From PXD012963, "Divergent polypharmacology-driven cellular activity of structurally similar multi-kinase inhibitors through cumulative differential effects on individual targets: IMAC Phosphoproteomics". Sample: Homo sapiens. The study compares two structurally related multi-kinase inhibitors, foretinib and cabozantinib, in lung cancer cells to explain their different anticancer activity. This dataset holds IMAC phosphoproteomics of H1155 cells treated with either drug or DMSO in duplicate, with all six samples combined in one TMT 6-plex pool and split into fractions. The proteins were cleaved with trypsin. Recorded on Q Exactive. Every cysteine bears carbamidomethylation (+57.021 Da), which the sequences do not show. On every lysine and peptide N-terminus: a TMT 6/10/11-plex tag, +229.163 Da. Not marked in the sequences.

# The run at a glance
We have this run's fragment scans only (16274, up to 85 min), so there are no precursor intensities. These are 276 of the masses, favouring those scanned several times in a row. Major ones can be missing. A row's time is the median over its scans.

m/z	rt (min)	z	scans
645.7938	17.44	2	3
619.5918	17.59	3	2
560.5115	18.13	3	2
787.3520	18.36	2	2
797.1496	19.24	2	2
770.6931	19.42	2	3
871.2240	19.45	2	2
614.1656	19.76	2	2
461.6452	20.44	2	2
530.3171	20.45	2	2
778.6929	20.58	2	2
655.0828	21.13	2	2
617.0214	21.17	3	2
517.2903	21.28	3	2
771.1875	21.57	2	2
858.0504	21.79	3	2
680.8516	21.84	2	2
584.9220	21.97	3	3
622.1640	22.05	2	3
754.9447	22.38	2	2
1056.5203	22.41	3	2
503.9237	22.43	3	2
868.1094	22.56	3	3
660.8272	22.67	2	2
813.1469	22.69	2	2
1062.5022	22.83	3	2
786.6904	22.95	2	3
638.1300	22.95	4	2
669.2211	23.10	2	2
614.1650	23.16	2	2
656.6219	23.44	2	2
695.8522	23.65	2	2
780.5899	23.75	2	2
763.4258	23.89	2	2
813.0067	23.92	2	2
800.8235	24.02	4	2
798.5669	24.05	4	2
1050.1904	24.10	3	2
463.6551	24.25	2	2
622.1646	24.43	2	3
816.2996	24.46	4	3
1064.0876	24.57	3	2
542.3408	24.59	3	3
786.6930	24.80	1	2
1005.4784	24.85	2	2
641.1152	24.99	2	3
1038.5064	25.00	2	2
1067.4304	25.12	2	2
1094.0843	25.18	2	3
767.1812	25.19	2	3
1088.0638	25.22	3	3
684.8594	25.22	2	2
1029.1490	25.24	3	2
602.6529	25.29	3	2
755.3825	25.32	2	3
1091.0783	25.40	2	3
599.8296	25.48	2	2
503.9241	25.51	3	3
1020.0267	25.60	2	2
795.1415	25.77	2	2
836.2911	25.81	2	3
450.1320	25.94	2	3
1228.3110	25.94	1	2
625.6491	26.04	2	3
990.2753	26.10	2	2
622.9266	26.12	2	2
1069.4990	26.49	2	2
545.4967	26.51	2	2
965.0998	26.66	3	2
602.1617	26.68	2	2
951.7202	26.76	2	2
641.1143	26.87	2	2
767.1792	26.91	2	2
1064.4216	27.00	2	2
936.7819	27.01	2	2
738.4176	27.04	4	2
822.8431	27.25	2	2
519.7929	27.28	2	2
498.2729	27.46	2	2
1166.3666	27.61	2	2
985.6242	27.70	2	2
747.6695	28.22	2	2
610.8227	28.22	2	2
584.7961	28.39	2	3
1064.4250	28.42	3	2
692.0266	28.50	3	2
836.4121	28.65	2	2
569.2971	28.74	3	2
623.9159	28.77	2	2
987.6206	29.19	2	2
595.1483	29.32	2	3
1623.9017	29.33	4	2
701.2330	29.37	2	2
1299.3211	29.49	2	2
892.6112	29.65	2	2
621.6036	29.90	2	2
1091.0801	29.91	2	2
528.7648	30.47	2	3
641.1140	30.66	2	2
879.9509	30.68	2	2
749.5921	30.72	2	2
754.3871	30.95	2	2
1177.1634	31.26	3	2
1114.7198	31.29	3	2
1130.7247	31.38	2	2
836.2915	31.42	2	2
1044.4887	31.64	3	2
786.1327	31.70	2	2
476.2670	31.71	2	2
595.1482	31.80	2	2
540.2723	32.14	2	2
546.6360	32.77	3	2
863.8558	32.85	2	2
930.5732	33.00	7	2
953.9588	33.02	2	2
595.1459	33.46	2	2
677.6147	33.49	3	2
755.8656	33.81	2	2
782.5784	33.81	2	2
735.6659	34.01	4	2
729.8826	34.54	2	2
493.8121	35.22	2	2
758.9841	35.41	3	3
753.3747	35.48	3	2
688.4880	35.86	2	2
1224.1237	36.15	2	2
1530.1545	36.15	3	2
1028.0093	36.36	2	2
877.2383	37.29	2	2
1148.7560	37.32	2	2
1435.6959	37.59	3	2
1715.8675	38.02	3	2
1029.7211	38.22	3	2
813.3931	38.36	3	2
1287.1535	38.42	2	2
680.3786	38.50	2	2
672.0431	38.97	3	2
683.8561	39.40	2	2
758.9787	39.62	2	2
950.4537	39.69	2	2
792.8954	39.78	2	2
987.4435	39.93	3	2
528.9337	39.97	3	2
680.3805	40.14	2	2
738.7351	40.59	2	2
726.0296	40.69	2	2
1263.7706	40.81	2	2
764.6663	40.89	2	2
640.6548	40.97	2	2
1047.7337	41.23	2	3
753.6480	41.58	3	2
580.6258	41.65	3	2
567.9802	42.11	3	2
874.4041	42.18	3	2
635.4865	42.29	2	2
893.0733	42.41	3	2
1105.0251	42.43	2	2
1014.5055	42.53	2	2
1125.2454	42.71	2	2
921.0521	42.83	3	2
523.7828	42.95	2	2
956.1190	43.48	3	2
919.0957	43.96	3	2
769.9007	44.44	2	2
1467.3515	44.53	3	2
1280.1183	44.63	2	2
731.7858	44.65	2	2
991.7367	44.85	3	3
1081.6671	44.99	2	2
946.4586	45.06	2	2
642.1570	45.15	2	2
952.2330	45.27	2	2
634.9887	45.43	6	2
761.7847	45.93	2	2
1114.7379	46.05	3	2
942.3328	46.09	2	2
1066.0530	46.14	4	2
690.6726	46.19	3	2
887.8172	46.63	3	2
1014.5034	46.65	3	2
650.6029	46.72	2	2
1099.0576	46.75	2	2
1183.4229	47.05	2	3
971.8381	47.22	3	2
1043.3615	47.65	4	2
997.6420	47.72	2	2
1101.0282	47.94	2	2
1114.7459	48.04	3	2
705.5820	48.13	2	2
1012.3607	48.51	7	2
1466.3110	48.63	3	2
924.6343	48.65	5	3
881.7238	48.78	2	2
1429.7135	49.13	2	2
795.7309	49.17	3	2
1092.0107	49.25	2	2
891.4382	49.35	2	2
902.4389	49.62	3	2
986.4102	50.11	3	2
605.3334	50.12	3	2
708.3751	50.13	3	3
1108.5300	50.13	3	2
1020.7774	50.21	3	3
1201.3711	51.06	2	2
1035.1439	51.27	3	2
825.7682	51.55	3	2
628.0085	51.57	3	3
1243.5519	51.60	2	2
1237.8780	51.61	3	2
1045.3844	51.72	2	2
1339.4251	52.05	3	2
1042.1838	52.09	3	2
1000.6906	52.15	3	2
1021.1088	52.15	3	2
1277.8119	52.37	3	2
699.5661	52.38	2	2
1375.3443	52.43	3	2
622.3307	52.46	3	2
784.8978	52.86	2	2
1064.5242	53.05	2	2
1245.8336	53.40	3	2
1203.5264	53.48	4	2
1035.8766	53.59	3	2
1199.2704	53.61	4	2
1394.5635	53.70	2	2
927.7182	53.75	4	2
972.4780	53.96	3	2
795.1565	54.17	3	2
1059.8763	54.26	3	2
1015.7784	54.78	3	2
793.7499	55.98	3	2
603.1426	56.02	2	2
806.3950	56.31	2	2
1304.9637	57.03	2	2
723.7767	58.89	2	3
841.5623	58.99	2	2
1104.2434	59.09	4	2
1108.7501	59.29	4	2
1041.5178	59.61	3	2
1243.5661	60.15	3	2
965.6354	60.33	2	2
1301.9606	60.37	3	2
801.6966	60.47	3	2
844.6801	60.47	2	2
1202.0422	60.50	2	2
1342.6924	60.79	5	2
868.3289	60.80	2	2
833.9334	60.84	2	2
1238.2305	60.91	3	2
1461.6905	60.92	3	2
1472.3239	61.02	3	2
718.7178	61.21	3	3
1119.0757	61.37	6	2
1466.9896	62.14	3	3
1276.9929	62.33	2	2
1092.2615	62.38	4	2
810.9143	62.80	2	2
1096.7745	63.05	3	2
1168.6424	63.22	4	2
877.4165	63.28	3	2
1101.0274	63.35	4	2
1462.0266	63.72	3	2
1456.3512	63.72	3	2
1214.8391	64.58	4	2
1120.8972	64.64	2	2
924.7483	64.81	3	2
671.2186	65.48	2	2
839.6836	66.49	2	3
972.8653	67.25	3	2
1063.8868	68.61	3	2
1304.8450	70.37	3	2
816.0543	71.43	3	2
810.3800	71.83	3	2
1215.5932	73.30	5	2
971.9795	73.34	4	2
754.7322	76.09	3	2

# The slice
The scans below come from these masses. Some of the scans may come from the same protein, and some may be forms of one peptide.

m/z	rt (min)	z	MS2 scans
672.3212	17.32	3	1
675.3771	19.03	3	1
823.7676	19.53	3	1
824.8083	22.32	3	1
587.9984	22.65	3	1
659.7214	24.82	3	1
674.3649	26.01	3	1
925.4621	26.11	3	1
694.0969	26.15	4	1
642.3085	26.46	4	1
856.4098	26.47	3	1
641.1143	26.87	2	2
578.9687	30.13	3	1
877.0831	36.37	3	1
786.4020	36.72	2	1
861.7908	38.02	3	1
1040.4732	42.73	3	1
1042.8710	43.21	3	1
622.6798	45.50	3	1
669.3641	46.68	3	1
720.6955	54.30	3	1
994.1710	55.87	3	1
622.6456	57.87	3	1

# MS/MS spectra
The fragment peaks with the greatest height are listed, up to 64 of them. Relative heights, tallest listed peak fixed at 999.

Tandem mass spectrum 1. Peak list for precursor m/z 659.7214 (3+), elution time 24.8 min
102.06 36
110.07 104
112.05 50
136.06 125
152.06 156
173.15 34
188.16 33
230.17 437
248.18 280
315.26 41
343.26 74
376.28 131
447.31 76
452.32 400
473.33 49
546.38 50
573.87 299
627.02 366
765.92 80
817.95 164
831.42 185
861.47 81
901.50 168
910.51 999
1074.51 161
Best match: LNQMDQDKVAK
Certainty: high, 99%
Source protein: DNA replication licensing factor MCM2 (MCM2, P49736)
Ions assigned: y1 = 376.28 | y2 = 447.31 | y3 = 546.38 | y4++ = 452.32 | y6++ = 573.87 | y10++ = 817.95 | b1 = 343.26 | b5 = 831.42 | b7 = 1074.51 | b9++ = 765.92 | a1 = 315.26 | cleaved tag = 230.17

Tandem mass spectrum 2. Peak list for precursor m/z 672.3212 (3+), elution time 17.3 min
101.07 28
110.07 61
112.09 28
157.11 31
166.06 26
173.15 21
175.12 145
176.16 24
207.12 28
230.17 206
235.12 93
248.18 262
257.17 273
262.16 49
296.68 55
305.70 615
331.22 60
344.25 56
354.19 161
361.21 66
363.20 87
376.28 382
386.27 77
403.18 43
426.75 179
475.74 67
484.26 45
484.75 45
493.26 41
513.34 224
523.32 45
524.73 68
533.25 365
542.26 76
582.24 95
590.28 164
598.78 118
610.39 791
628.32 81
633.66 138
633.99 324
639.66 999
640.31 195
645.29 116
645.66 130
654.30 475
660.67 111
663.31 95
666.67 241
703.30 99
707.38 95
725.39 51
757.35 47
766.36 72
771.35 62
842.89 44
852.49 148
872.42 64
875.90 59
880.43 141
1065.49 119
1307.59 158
Best match: RHS[+79.9663]DENDGGQPHK
Certainty: high, 99%
Source protein: Nuclear cap-binding protein subunit 1 (NCBP1, Q09161)
Ions assigned: y1 = 376.28 | y2 = 513.34 | y2++ = 257.17 | y3 = 610.39 | y3++ = 305.70 | y6 = 852.49 | y6++ = 426.75 | b1 = 386.27 | b4++ = 403.18 | b7++ = 582.24 | b10++ = 703.30 | y4-NH3++ = 361.21 | y12-H3PO4++ = 766.36 | b3-H3PO4++ = 296.68 | b4-H3PO4 = 707.38 | b4-H3PO4++ = 354.19 | b6-H3PO4++ = 475.74 | b7-H3PO4 = 1065.49 | b7-H3PO4++ = 533.25 | b9-H3PO4++ = 590.28 | b10-H3PO4 = 1307.59 | b10-H3PO4++ = 654.30 | b12-H3PO4++ = 771.35 | parent-H3PO4+++ = 639.66 | int PH-CO = 207.12 | int PH = 235.12 | immonium Q = 101.07 | immonium H = 110.07 | immonium R-NH3 = 112.09 | cleaved tag = 230.17

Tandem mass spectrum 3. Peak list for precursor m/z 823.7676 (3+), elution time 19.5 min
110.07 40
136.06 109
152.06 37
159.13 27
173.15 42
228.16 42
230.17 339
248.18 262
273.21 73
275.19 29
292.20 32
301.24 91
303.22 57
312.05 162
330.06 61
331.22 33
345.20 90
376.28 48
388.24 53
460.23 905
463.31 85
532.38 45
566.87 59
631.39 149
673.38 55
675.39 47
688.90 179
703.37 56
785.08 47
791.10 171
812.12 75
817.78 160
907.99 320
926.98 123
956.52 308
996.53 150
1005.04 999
Best match: DDPPPPEDDENKEKR at M+1
Certainty: high, 99%
Source protein: S-phase kinase-associated protein 1 (SKP1, P63208)
Ions assigned: y2 = 532.38 | y5++ = 566.87 | y6++ = 631.39 | y7++ = 688.90 | y11++ = 907.99 | y12++ = 956.52 | y13++ = 1005.04 | b1 = 345.20 | b2 = 460.23 | y13-NH3++ = 996.53 | cleaved tag = 230.17

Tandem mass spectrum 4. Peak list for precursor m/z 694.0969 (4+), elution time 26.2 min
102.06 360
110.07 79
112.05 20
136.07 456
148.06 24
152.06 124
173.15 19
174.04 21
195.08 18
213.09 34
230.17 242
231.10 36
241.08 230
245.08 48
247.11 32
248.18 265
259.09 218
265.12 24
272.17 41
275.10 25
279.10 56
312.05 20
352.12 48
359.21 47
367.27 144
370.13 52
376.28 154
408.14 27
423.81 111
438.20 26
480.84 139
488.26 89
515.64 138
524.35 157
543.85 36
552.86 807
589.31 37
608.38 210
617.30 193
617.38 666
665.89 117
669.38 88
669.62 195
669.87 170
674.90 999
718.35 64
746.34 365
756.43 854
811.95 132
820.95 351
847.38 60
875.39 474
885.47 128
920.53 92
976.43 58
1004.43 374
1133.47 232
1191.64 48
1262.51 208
Best match: EEEEEEEEYDEGSNLKK
Certainty: high, 99%
Source protein: Malectin (MLEC, Q14165)
Ions assigned: y1 = 376.28 | y2++ = 367.27 | y3++ = 423.81 | y4++ = 480.84 | y5++ = 524.35 | y6++ = 552.86 | y7++ = 617.38 | y8++ = 674.90 | y9++ = 756.43 | y10++ = 820.95 | y11++ = 885.47 | b1 = 359.21 | b2 = 488.26 | b3 = 617.30 | b4 = 746.34 | b5 = 875.39 | b6 = 1004.43 | b7 = 1133.47 | b8 = 1262.51 | y6-H2O++ = 543.85 | y7-H2O++ = 608.38 | y8-H2O++ = 665.89 | y10-H2O++ = 811.95 | a3 = 589.31 | a4 = 718.35 | a6 = 976.43 | int EE-CO = 231.10 | int EE-H2O = 241.08 | int DE = 245.08 | int EE = 259.09 | int YD = 279.10 | int EYD = 408.14 | immonium E = 102.06 | cleaved tag = 230.17

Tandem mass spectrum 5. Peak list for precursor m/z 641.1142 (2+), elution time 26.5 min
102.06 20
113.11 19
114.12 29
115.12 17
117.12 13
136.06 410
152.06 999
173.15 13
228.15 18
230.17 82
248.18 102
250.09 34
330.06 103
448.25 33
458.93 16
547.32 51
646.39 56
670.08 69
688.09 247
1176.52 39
Best match: unassigned

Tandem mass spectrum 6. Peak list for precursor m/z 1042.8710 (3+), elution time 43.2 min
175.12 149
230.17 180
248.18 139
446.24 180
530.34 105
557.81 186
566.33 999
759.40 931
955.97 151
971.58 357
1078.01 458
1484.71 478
Best match: TDKGRDPSSDTYEEDSELLLQIR at M+1
Certainty: fairly high, 90%
Source protein: SUMO-activating enzyme subunit 1 (SAE1, Q9UBE0)
Ions assigned: y1 = 175.12 | y8 = 971.58 | b2 = 446.24 | b6++ = 566.33 | b10++ = 759.40 | b13++ = 955.97 | b15++ = 1078.01 | b6-NH3++ = 557.81 | cleaved tag = 230.17

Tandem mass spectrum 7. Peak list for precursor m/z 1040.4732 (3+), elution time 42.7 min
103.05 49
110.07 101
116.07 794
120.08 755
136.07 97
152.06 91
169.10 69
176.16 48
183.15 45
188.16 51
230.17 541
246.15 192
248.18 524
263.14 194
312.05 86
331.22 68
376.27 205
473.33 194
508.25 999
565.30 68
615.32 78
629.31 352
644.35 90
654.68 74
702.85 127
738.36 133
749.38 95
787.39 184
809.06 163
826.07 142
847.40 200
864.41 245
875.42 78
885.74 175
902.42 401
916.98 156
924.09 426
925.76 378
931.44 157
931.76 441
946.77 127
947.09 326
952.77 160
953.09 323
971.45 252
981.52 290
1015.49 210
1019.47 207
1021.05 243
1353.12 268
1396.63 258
Best match: EREQQDLEFAKEM[+15.9949]AEDDDDSFP at M+1
Certainty: fairly high, 90%
Source protein: 26S proteasome non-ATPase regulatory subunit 3 (PSMD3, O43242)
Ions assigned: y1 = 116.07 | y2 = 263.14 | b3 = 644.35 | b6 = 1015.49 | b6++ = 508.25 | b8++ = 629.31 | b9++ = 702.85 | b10++ = 738.36 | b11++ = 916.98 | b12++ = 981.52 | a1 = 331.22 | immonium F = 120.08 | cleaved tag = 230.17

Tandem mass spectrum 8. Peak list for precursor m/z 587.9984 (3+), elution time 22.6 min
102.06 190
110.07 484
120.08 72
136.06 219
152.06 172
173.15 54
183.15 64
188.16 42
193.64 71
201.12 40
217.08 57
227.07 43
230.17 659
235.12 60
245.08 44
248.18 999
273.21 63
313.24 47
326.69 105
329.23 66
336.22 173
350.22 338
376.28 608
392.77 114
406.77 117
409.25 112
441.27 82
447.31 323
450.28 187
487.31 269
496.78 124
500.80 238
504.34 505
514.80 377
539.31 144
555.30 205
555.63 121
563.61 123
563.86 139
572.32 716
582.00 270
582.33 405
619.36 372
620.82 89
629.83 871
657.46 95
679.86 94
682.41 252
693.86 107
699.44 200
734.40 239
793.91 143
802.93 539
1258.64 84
Best match: RIAELSEDDQK
Certainty: high, 99%
Source protein: GTP-binding protein 4 (GTPBP4, Q9BZE4)
Ions assigned: y1 = 376.28 | y2 = 504.34 | y3 = 619.36 | b1++ = 193.64 | b4 = 699.44 | b4++ = 350.22 | b5++ = 406.77 | b6++ = 450.28 | b7++ = 514.80 | b8++ = 572.32 | b9 = 1258.64 | b9++ = 629.83 | b10++ = 693.86 | y2-NH3 = 487.31 | y10-H2O++ = 679.86 | b4-NH3 = 682.41 | b6-H2O++ = 441.27 | b9-H2O++ = 620.82 | parent-H2O+++ = 582.00 | parent-NH3+++ = 582.33 | int LS = 201.12 | int SE = 217.08 | int ED-H2O = 227.07 | int ED = 245.08 | immonium E = 102.06 | cleaved tag = 230.17

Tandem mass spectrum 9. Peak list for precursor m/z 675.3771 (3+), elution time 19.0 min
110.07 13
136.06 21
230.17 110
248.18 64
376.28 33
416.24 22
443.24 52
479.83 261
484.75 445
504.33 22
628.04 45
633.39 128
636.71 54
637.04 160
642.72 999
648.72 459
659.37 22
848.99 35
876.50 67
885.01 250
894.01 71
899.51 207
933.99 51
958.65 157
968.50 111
Best match: GESRPET[+79.9663]PKQK
Certainty: high, 99%
Source protein: Nipped-B-like protein (NIPBL, Q6KC79)
Ions assigned: y1 = 376.28 | y2 = 504.33 | y4 = 958.65 | y4++ = 479.83 | b2 = 416.24 | b4 = 659.37 | b6++ = 443.24 | b7-H3PO4 = 968.50 | b7-H3PO4++ = 484.75 | parent-H3PO4+++ = 642.72 | cleaved tag = 230.17

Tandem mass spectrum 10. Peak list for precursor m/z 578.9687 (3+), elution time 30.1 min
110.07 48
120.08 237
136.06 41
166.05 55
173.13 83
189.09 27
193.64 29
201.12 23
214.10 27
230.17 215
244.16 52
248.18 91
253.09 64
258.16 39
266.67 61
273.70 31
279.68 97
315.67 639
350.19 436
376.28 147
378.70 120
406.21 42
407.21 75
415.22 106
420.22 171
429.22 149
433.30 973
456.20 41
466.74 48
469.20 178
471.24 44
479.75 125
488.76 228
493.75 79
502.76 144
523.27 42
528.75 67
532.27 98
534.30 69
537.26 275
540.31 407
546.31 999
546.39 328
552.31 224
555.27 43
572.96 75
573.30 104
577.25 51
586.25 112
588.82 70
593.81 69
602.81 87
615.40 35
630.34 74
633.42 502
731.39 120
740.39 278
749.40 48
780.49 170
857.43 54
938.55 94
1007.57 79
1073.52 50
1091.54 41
Best match: REDS[+79.9663]GTFSLGK
Certainty: high, 99%
Source protein: Interferon-inducible double-stranded RNA-dependent protein kinase activator A (PRKRA, O75569)
Ions assigned: y1 = 376.28 | y2 = 433.30 | y3 = 546.39 | y3++ = 273.70 | y4 = 633.42 | y5 = 780.49 | y7 = 938.55 | b1++ = 193.64 | b2++ = 258.16 | b3 = 630.34 | b3++ = 315.67 | y4-H2O = 615.40 | y8-H3PO4 = 1007.57 | b4-H3PO4++ = 350.19 | b5-H3PO4++ = 378.70 | b6-H3PO4 = 857.43 | b6-H3PO4++ = 429.22 | b6-H2O++ = 469.20 | b7-H3PO4++ = 502.76 | b8-H3PO4 = 1091.54 | b8-H2O++ = 586.25 | b9-H3PO4++ = 602.81 | parent-H3PO4+++ = 546.31 | parent-H2O+++ = 572.96 | int SL-CO = 173.13 | int SL = 201.12 | immonium F = 120.08 | cleaved tag = 230.17 | parent-H2O+++ isotope = 573.30

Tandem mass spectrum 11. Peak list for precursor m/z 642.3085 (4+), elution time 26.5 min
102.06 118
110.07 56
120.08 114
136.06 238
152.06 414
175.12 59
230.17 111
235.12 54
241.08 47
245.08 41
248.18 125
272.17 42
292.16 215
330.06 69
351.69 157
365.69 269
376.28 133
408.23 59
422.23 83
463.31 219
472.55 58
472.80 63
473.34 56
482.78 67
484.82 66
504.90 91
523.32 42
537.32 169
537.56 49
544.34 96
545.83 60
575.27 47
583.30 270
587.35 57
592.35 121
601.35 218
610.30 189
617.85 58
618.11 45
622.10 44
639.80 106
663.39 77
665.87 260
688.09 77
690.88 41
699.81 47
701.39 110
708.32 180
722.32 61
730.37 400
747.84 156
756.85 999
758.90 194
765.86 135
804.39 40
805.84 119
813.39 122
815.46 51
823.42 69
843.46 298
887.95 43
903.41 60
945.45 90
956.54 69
Best match: HTDFLLPHERAS[+79.9663]QDGSGFSR
Certainty: fairly high, 85%
Source protein: Zinc finger protein 318 (ZNF318, Q5VUA4)
Ions assigned: y1 = 175.12 | y6 = 610.30 | y14++ = 805.84 | y14+++ = 537.56 | b3 = 583.30 | b3++ = 292.16 | b4 = 730.37 | b4++ = 365.69 | b5 = 843.46 | b5++ = 422.23 | b6 = 956.54 | y11-H3PO4++ = 575.27 | y12-H3PO4++ = 639.80 | y13-H3PO4++ = 708.32 | y14-H3PO4++ = 756.85 | y15-H3PO4++ = 813.39 | a5 = 815.46 | int PH = 235.12 | immonium E = 102.06 | immonium H = 110.07 | immonium F = 120.08 | cleaved tag = 230.17

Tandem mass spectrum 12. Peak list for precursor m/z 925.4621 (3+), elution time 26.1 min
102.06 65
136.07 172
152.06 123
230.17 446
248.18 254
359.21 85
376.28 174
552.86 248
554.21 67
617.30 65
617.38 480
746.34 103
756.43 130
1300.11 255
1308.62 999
Best match: EEEEEEEEYDEGSNLKK at M+1
Certainty: fairly high, 90%
Source protein: Malectin (MLEC, Q14165)
Ions assigned: y1 = 376.28 | y6++ = 552.86 | y7++ = 617.38 | y9++ = 756.43 | b1 = 359.21 | b3 = 617.30 | b4 = 746.34 | immonium E = 102.06 | cleaved tag = 230.17

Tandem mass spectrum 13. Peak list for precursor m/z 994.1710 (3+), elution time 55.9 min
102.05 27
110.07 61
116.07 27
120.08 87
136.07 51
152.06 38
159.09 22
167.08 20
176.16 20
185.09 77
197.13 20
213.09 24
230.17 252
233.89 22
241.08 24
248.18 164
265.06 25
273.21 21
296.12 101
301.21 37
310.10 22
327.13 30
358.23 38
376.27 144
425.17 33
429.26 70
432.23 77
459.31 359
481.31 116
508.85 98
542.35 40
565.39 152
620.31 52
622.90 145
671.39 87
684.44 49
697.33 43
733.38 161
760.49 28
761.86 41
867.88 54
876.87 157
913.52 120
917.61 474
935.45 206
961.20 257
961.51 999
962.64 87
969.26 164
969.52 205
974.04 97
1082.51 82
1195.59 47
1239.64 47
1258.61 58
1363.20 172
Best match: SDTSISDFLS[+79.9663]EEDDIVPSKK at M+1
Certainty: high, 99%
Source protein: C2 domain-containing protein 3 (C2CD3, Q4AC94)
Ions assigned: y1 = 376.27 | y4 = 917.61 | y4++ = 459.31 | y5++ = 508.85 | y6++ = 565.39 | y7++ = 622.90 | b2 = 432.23 | b4 = 620.31 | b7 = 935.45 | b8 = 1082.51 | y13-H3PO4++ = 974.04 | int PSK = 542.35 | immonium E = 102.05 | immonium F = 120.08 | cleaved tag = 230.17

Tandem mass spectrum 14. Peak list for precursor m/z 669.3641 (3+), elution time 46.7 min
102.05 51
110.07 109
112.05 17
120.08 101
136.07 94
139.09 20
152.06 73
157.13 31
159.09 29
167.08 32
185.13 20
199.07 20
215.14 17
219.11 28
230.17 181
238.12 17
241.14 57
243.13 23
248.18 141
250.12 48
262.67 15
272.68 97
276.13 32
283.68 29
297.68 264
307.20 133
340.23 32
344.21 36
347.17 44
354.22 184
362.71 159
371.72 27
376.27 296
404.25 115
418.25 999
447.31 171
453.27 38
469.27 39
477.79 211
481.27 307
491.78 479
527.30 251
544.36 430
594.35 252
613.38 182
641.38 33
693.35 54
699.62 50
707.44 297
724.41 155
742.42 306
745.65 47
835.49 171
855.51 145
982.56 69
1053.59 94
Best match: NHLLQFALES[+79.9663]PAK
Certainty: high, 99%
Source protein: E3 ubiquitin-protein ligase RAD18 (RAD18, Q9NS91)
Ions assigned: y1 = 376.27 | y2 = 447.31 | y3 = 544.36 | y3++ = 272.68 | b1 = 344.21 | b2 = 481.27 | b2++ = 241.14 | b3 = 594.35 | b3++ = 297.68 | b4 = 707.44 | b4++ = 354.22 | b5 = 835.49 | b5++ = 418.25 | b6 = 982.56 | b6++ = 491.78 | b7 = 1053.59 | b7++ = 527.30 | y4-H3PO4 = 613.38 | y4-H2O = 693.35 | y4-H3PO4++ = 307.20 | y5-H3PO4 = 742.42 | y5-H3PO4++ = 371.72 | y6-H3PO4 = 855.51 | a2 = 453.27 | int AL-CO = 157.13 | int AL = 185.13 | int LE-CO = 215.14 | int FA = 219.11 | int LE = 243.13 | int QF = 276.13 | int QFA = 347.17 | immonium E = 102.05 | immonium H = 110.07 | immonium F = 120.08 | cleaved tag = 230.17

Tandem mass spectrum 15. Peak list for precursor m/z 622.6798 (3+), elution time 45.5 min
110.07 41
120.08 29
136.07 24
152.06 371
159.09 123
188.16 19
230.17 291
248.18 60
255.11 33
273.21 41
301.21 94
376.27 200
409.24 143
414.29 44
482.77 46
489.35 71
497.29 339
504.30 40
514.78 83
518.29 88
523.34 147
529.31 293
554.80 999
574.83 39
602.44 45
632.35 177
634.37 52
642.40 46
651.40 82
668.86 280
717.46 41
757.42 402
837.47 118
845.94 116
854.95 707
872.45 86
Best match: ALDLDDRWQFK at M+1
Certainty: high, 99%
Source protein: BRCA1-A complex subunit Abraxas 1 (ABRAXAS1, Q6UWZ7)
Ions assigned: y1 = 376.27 | y2 = 523.34 | y3 = 651.40 | y4 = 837.47 | y5++ = 497.29 | y6++ = 554.80 | y8++ = 668.86 | b1 = 301.21 | b2 = 414.29 | b3 = 529.31 | b4 = 642.40 | b5 = 757.42 | b6 = 872.45 | b7++ = 514.78 | y3-NH3 = 634.37 | a1 = 273.21 | immonium F = 120.08 | immonium W = 159.09 | cleaved tag = 230.17

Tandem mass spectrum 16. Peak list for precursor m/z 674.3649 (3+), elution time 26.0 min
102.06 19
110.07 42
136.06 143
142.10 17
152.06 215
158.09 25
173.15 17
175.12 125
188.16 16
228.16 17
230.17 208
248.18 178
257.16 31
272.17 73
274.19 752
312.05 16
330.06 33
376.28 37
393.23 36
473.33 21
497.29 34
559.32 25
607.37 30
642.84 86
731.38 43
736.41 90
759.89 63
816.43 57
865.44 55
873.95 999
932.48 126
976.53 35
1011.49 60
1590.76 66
Best match: YTLETRPNQEGIDVR at M+1
Certainty: fairly high, 90%
Ions assigned: y1 = 175.12 | y2 = 274.19 | y5 = 559.32 | y11++ = 642.84 | b1 = 393.23 | b3 = 607.37 | b4 = 736.41 | b6++ = 497.29 | b10++ = 731.38 | b11++ = 759.89 | b13++ = 873.95 | y1-NH3 = 158.09 | y2-NH3 = 257.16 | b6-NH3 = 976.53 | b13-NH3++ = 865.44 | immonium E = 102.06 | cleaved tag = 230.17

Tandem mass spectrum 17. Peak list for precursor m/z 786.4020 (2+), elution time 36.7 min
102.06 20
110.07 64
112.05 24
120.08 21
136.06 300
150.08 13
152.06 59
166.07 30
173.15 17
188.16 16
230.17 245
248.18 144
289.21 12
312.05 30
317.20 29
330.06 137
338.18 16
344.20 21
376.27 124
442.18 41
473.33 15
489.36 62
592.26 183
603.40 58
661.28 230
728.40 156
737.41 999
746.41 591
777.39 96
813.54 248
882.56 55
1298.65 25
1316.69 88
Best match: SCDS[+79.9663]PLNLK
Certainty: high, 99%
Source protein: Zinc finger protein 687 (ZNF687, Q8N1G0)
Ions assigned: y1 = 376.27 | y2 = 489.36 | y3 = 603.40 | y5 = 813.54 | b1 = 317.20 | b3 = 592.26 | y6-H3PO4 = 882.56 | b4-H3PO4 = 661.28 | a1 = 289.21 | parent-H3PO4++ = 737.41 | parent-H2O++ = 777.39 | cleaved tag = 230.17

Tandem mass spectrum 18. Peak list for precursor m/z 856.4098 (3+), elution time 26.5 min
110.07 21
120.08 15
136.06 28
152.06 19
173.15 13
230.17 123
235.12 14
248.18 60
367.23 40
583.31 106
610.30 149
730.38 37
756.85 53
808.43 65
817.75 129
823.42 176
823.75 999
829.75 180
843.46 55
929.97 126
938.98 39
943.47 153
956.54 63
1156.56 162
Best match: HTDFLLPHERAS[+79.9663]QDGSGFSR at M+1
Certainty: fairly high, 90%
Source protein: Zinc finger protein 318 (ZNF318, Q5VUA4)
Ions assigned: y6 = 610.30 | b1 = 367.23 | b3 = 583.31 | b4 = 730.38 | b5 = 843.46 | b6 = 956.54 | y14-H3PO4++ = 756.85 | y17-H3PO4++ = 943.47 | b12-H3PO4++ = 808.43 | b14-H3PO4++ = 929.97 | parent-H3PO4+++ = 823.42 | immonium H = 110.07 | immonium F = 120.08 | cleaved tag = 230.17 | parent-H3PO4+++ isotope = 823.75

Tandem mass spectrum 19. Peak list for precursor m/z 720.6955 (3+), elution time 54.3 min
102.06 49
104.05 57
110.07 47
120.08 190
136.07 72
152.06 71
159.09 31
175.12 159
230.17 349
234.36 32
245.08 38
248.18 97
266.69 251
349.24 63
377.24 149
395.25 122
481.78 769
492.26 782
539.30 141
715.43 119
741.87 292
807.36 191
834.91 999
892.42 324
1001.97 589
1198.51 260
Best match: FN[+0.9840]ADEFEDMVAEKR
Certainty: high, 99%
Source protein: Large ribosomal subunit protein uL16 (RPL10, P27635)
Ions assigned: y1 = 175.12 | y2++ = 266.69 | y6++ = 481.78 | y7++ = 539.30 | y10++ = 741.87 | y12++ = 834.91 | y13++ = 892.42 | b1 = 377.24 | b2 = 492.26 | b5 = 807.36 | b8 = 1198.51 | y4-NH3 = 715.43 | a1 = 349.24 | int DE = 245.08 | immonium E = 102.06 | immonium M = 104.05 | immonium F = 120.08 | cleaved tag = 230.17

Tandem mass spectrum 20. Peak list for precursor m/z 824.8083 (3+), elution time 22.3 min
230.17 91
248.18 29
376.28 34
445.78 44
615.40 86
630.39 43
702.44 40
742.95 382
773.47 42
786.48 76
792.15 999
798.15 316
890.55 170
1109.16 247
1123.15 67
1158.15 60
Best match: SKFS[+79.9663]PQKEASPAAK
Certainty: fairly high, 85%
Source protein: E3 ubiquitin-protein ligase RAD18 (RAD18, Q9NS91)
Ions assigned: y1 = 376.28 | y4 = 615.40 | y5 = 702.44 | y6 = 773.47 | y8++ = 630.39 | y10++ = 742.95 | b4-H3PO4 = 890.55 | b4-H3PO4++ = 445.78 | parent-H3PO4+++ = 792.15 | cleaved tag = 230.17

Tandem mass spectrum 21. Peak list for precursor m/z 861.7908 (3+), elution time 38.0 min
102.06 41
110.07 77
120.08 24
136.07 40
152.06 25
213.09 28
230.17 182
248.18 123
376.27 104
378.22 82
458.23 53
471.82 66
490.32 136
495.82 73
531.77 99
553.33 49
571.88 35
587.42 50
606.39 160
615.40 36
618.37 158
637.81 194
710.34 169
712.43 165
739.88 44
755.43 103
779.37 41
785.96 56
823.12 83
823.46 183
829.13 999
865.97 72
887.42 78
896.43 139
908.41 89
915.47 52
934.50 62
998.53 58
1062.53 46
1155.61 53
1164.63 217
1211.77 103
Best match: KLIESLS[+79.9663]PDFCHQNK
Certainty: high, 98%
Source protein: WD repeat and coiled-coil-containing protein (WDCP, Q9H6R7)
Ions assigned: y1 = 376.27 | y2 = 490.32 | y3 = 618.37 | y4 = 755.43 | y4++ = 378.22 | y5 = 915.47 | y5++ = 458.23 | y6 = 1062.53 | y6++ = 531.77 | y8++ = 637.81 | b1 = 587.42 | b4++ = 471.82 | b6++ = 571.88 | b7-H3PO4 = 1211.77 | b7-H3PO4++ = 606.39 | b9-H3PO4++ = 712.43 | b10-H3PO4++ = 785.96 | b11-H3PO4++ = 865.97 | b12-H3PO4++ = 934.50 | b13-H3PO4++ = 998.53 | parent-H3PO4+++ = 829.13 | int PD = 213.09 | immonium E = 102.06 | immonium H = 110.07 | immonium F = 120.08 | cleaved tag = 230.17

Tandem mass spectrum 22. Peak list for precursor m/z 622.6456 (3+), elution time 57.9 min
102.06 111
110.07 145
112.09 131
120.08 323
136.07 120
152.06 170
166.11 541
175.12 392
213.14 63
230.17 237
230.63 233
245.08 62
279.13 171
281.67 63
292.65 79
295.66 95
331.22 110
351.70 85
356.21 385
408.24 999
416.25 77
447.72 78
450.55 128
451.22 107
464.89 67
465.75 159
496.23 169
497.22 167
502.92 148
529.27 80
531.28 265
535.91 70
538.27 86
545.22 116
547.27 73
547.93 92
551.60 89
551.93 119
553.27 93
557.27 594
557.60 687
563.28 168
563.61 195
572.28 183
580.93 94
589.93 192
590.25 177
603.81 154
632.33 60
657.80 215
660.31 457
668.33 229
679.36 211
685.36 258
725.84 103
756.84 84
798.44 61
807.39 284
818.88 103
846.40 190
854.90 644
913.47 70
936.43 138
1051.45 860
Best match: WDEFEDILEERR
Certainty: high, 99%
Source protein: Dihydroxyacetone phosphate acyltransferase (GNPAT, O15228)
Ions assigned: y1 = 175.12 | y2 = 331.22 | y2++ = 166.11 | y3++ = 230.63 | y5++ = 351.70 | y6++ = 408.24 | y7++ = 465.75 | y9++ = 603.81 | y10++ = 668.33 | y11++ = 725.84 | b1 = 416.25 | b2 = 531.28 | b3 = 660.31 | b4 = 807.39 | b5 = 936.43 | b6 = 1051.45 | b11++ = 846.40 | y4-NH3 = 572.28 | y5-NH3 = 685.36 | y6-NH3 = 798.44 | y7-NH3 = 913.47 | a3 = 632.33 | int DE = 245.08 | immonium E = 102.06 | immonium R-NH3 = 112.09 | immonium F = 120.08 | cleaved tag = 230.17

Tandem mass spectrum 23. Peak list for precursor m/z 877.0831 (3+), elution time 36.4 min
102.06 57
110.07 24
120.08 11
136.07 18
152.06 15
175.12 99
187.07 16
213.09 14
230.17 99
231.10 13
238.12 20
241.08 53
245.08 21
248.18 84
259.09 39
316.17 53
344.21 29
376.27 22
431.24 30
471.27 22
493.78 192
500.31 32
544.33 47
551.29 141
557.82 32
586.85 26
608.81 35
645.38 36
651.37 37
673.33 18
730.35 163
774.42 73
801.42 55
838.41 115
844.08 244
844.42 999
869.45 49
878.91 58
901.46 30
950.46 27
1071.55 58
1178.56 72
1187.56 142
Best match: NSITEIS[+79.9663]DNEDDLLEYHRR at M+1
Certainty: high, 99%
Source protein: Pleckstrin homology-like domain family B member 1 (PHLDB1, Q86UU1)
Ions assigned: y1 = 175.12 | y4++ = 316.17 | y7++ = 493.78 | y8++ = 551.29 | y9++ = 608.81 | y10++ = 673.33 | y11++ = 730.35 | b1 = 344.21 | b2 = 431.24 | b3 = 544.33 | b4 = 645.38 | b5 = 774.42 | y14-H3PO4++ = 878.91 | b8-H3PO4 = 1071.55 | b18-H3PO4++ = 1178.56 | parent-H3PO4+++ = 844.08 | int TE-H2O = 213.09 | int TE = 231.10 | int ED = 245.08 | immonium E = 102.06 | immonium H = 110.07 | cleaved tag = 230.17 | parent-H3PO4+++ isotope = 844.42

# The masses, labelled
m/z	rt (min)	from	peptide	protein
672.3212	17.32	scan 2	RHS[+79.9663]DENDGGQPHK	NCBP1
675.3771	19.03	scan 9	GESRPET[+79.9663]PKQK	NIPBL
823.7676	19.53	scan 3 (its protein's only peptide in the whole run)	DDPPPPEDDENKEKR at M+1	SKP1 (rests on one peptide)
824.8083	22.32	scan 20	SKFS[+79.9663]PQKEASPAAK	RAD18
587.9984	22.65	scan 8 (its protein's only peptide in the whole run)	RIAELSEDDQK	GTPBP4 (rests on one peptide)
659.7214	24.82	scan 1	LNQMDQDKVAK	MCM2
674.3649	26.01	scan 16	YTLETRPNQEGIDVR at M+1	-
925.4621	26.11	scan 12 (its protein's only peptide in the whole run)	EEEEEEEEYDEGSNLKK at M+1	MLEC (rests on one peptide)
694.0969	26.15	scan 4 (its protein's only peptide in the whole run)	EEEEEEEEYDEGSNLKK	MLEC (rests on one peptide)
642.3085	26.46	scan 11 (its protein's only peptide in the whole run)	HTDFLLPHERAS[+79.9663]QDGSGFSR	ZNF318 (rests on one peptide)
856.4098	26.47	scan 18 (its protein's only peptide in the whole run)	HTDFLLPHERAS[+79.9663]QDGSGFSR at M+1	ZNF318 (rests on one peptide)
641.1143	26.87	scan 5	unknown	-
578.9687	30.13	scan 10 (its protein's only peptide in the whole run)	REDS[+79.9663]GTFSLGK	PRKRA (rests on one peptide)
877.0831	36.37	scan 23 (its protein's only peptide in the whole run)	NSITEIS[+79.9663]DNEDDLLEYHRR at M+1	PHLDB1 (rests on one peptide)
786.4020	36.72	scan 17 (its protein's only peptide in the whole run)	SCDS[+79.9663]PLNLK	ZNF687 (rests on one peptide)
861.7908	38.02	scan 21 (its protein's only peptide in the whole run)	KLIESLS[+79.9663]PDFCHQNK	WDCP (rests on one peptide)
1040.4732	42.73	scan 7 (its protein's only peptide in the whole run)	EREQQDLEFAKEM[+15.9949]AEDDDDSFP at M+1	PSMD3 (rests on one peptide)
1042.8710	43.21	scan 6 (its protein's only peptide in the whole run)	TDKGRDPSSDTYEEDSELLLQIR at M+1	SAE1 (rests on one peptide)
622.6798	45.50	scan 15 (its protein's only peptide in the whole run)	ALDLDDRWQFK at M+1	ABRAXAS1 (rests on one peptide)
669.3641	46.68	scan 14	NHLLQFALES[+79.9663]PAK	RAD18
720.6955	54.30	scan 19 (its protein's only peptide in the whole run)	FN[+0.9840]ADEFEDMVAEKR	RPL10 (rests on one peptide)
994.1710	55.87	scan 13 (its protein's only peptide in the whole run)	SDTSISDFLS[+79.9663]EEDDIVPSKK at M+1	C2CD3 (rests on one peptide)
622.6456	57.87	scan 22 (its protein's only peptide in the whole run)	WDEFEDILEERR	GNPAT (rests on one peptide)

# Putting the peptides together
- Scans 14 and 20: 2 peptides of E3 ubiquitin-protein ligase RAD18 (RAD18, Q9NS91). These scans cover residues 90-102 and 155-168 of its 495 residues.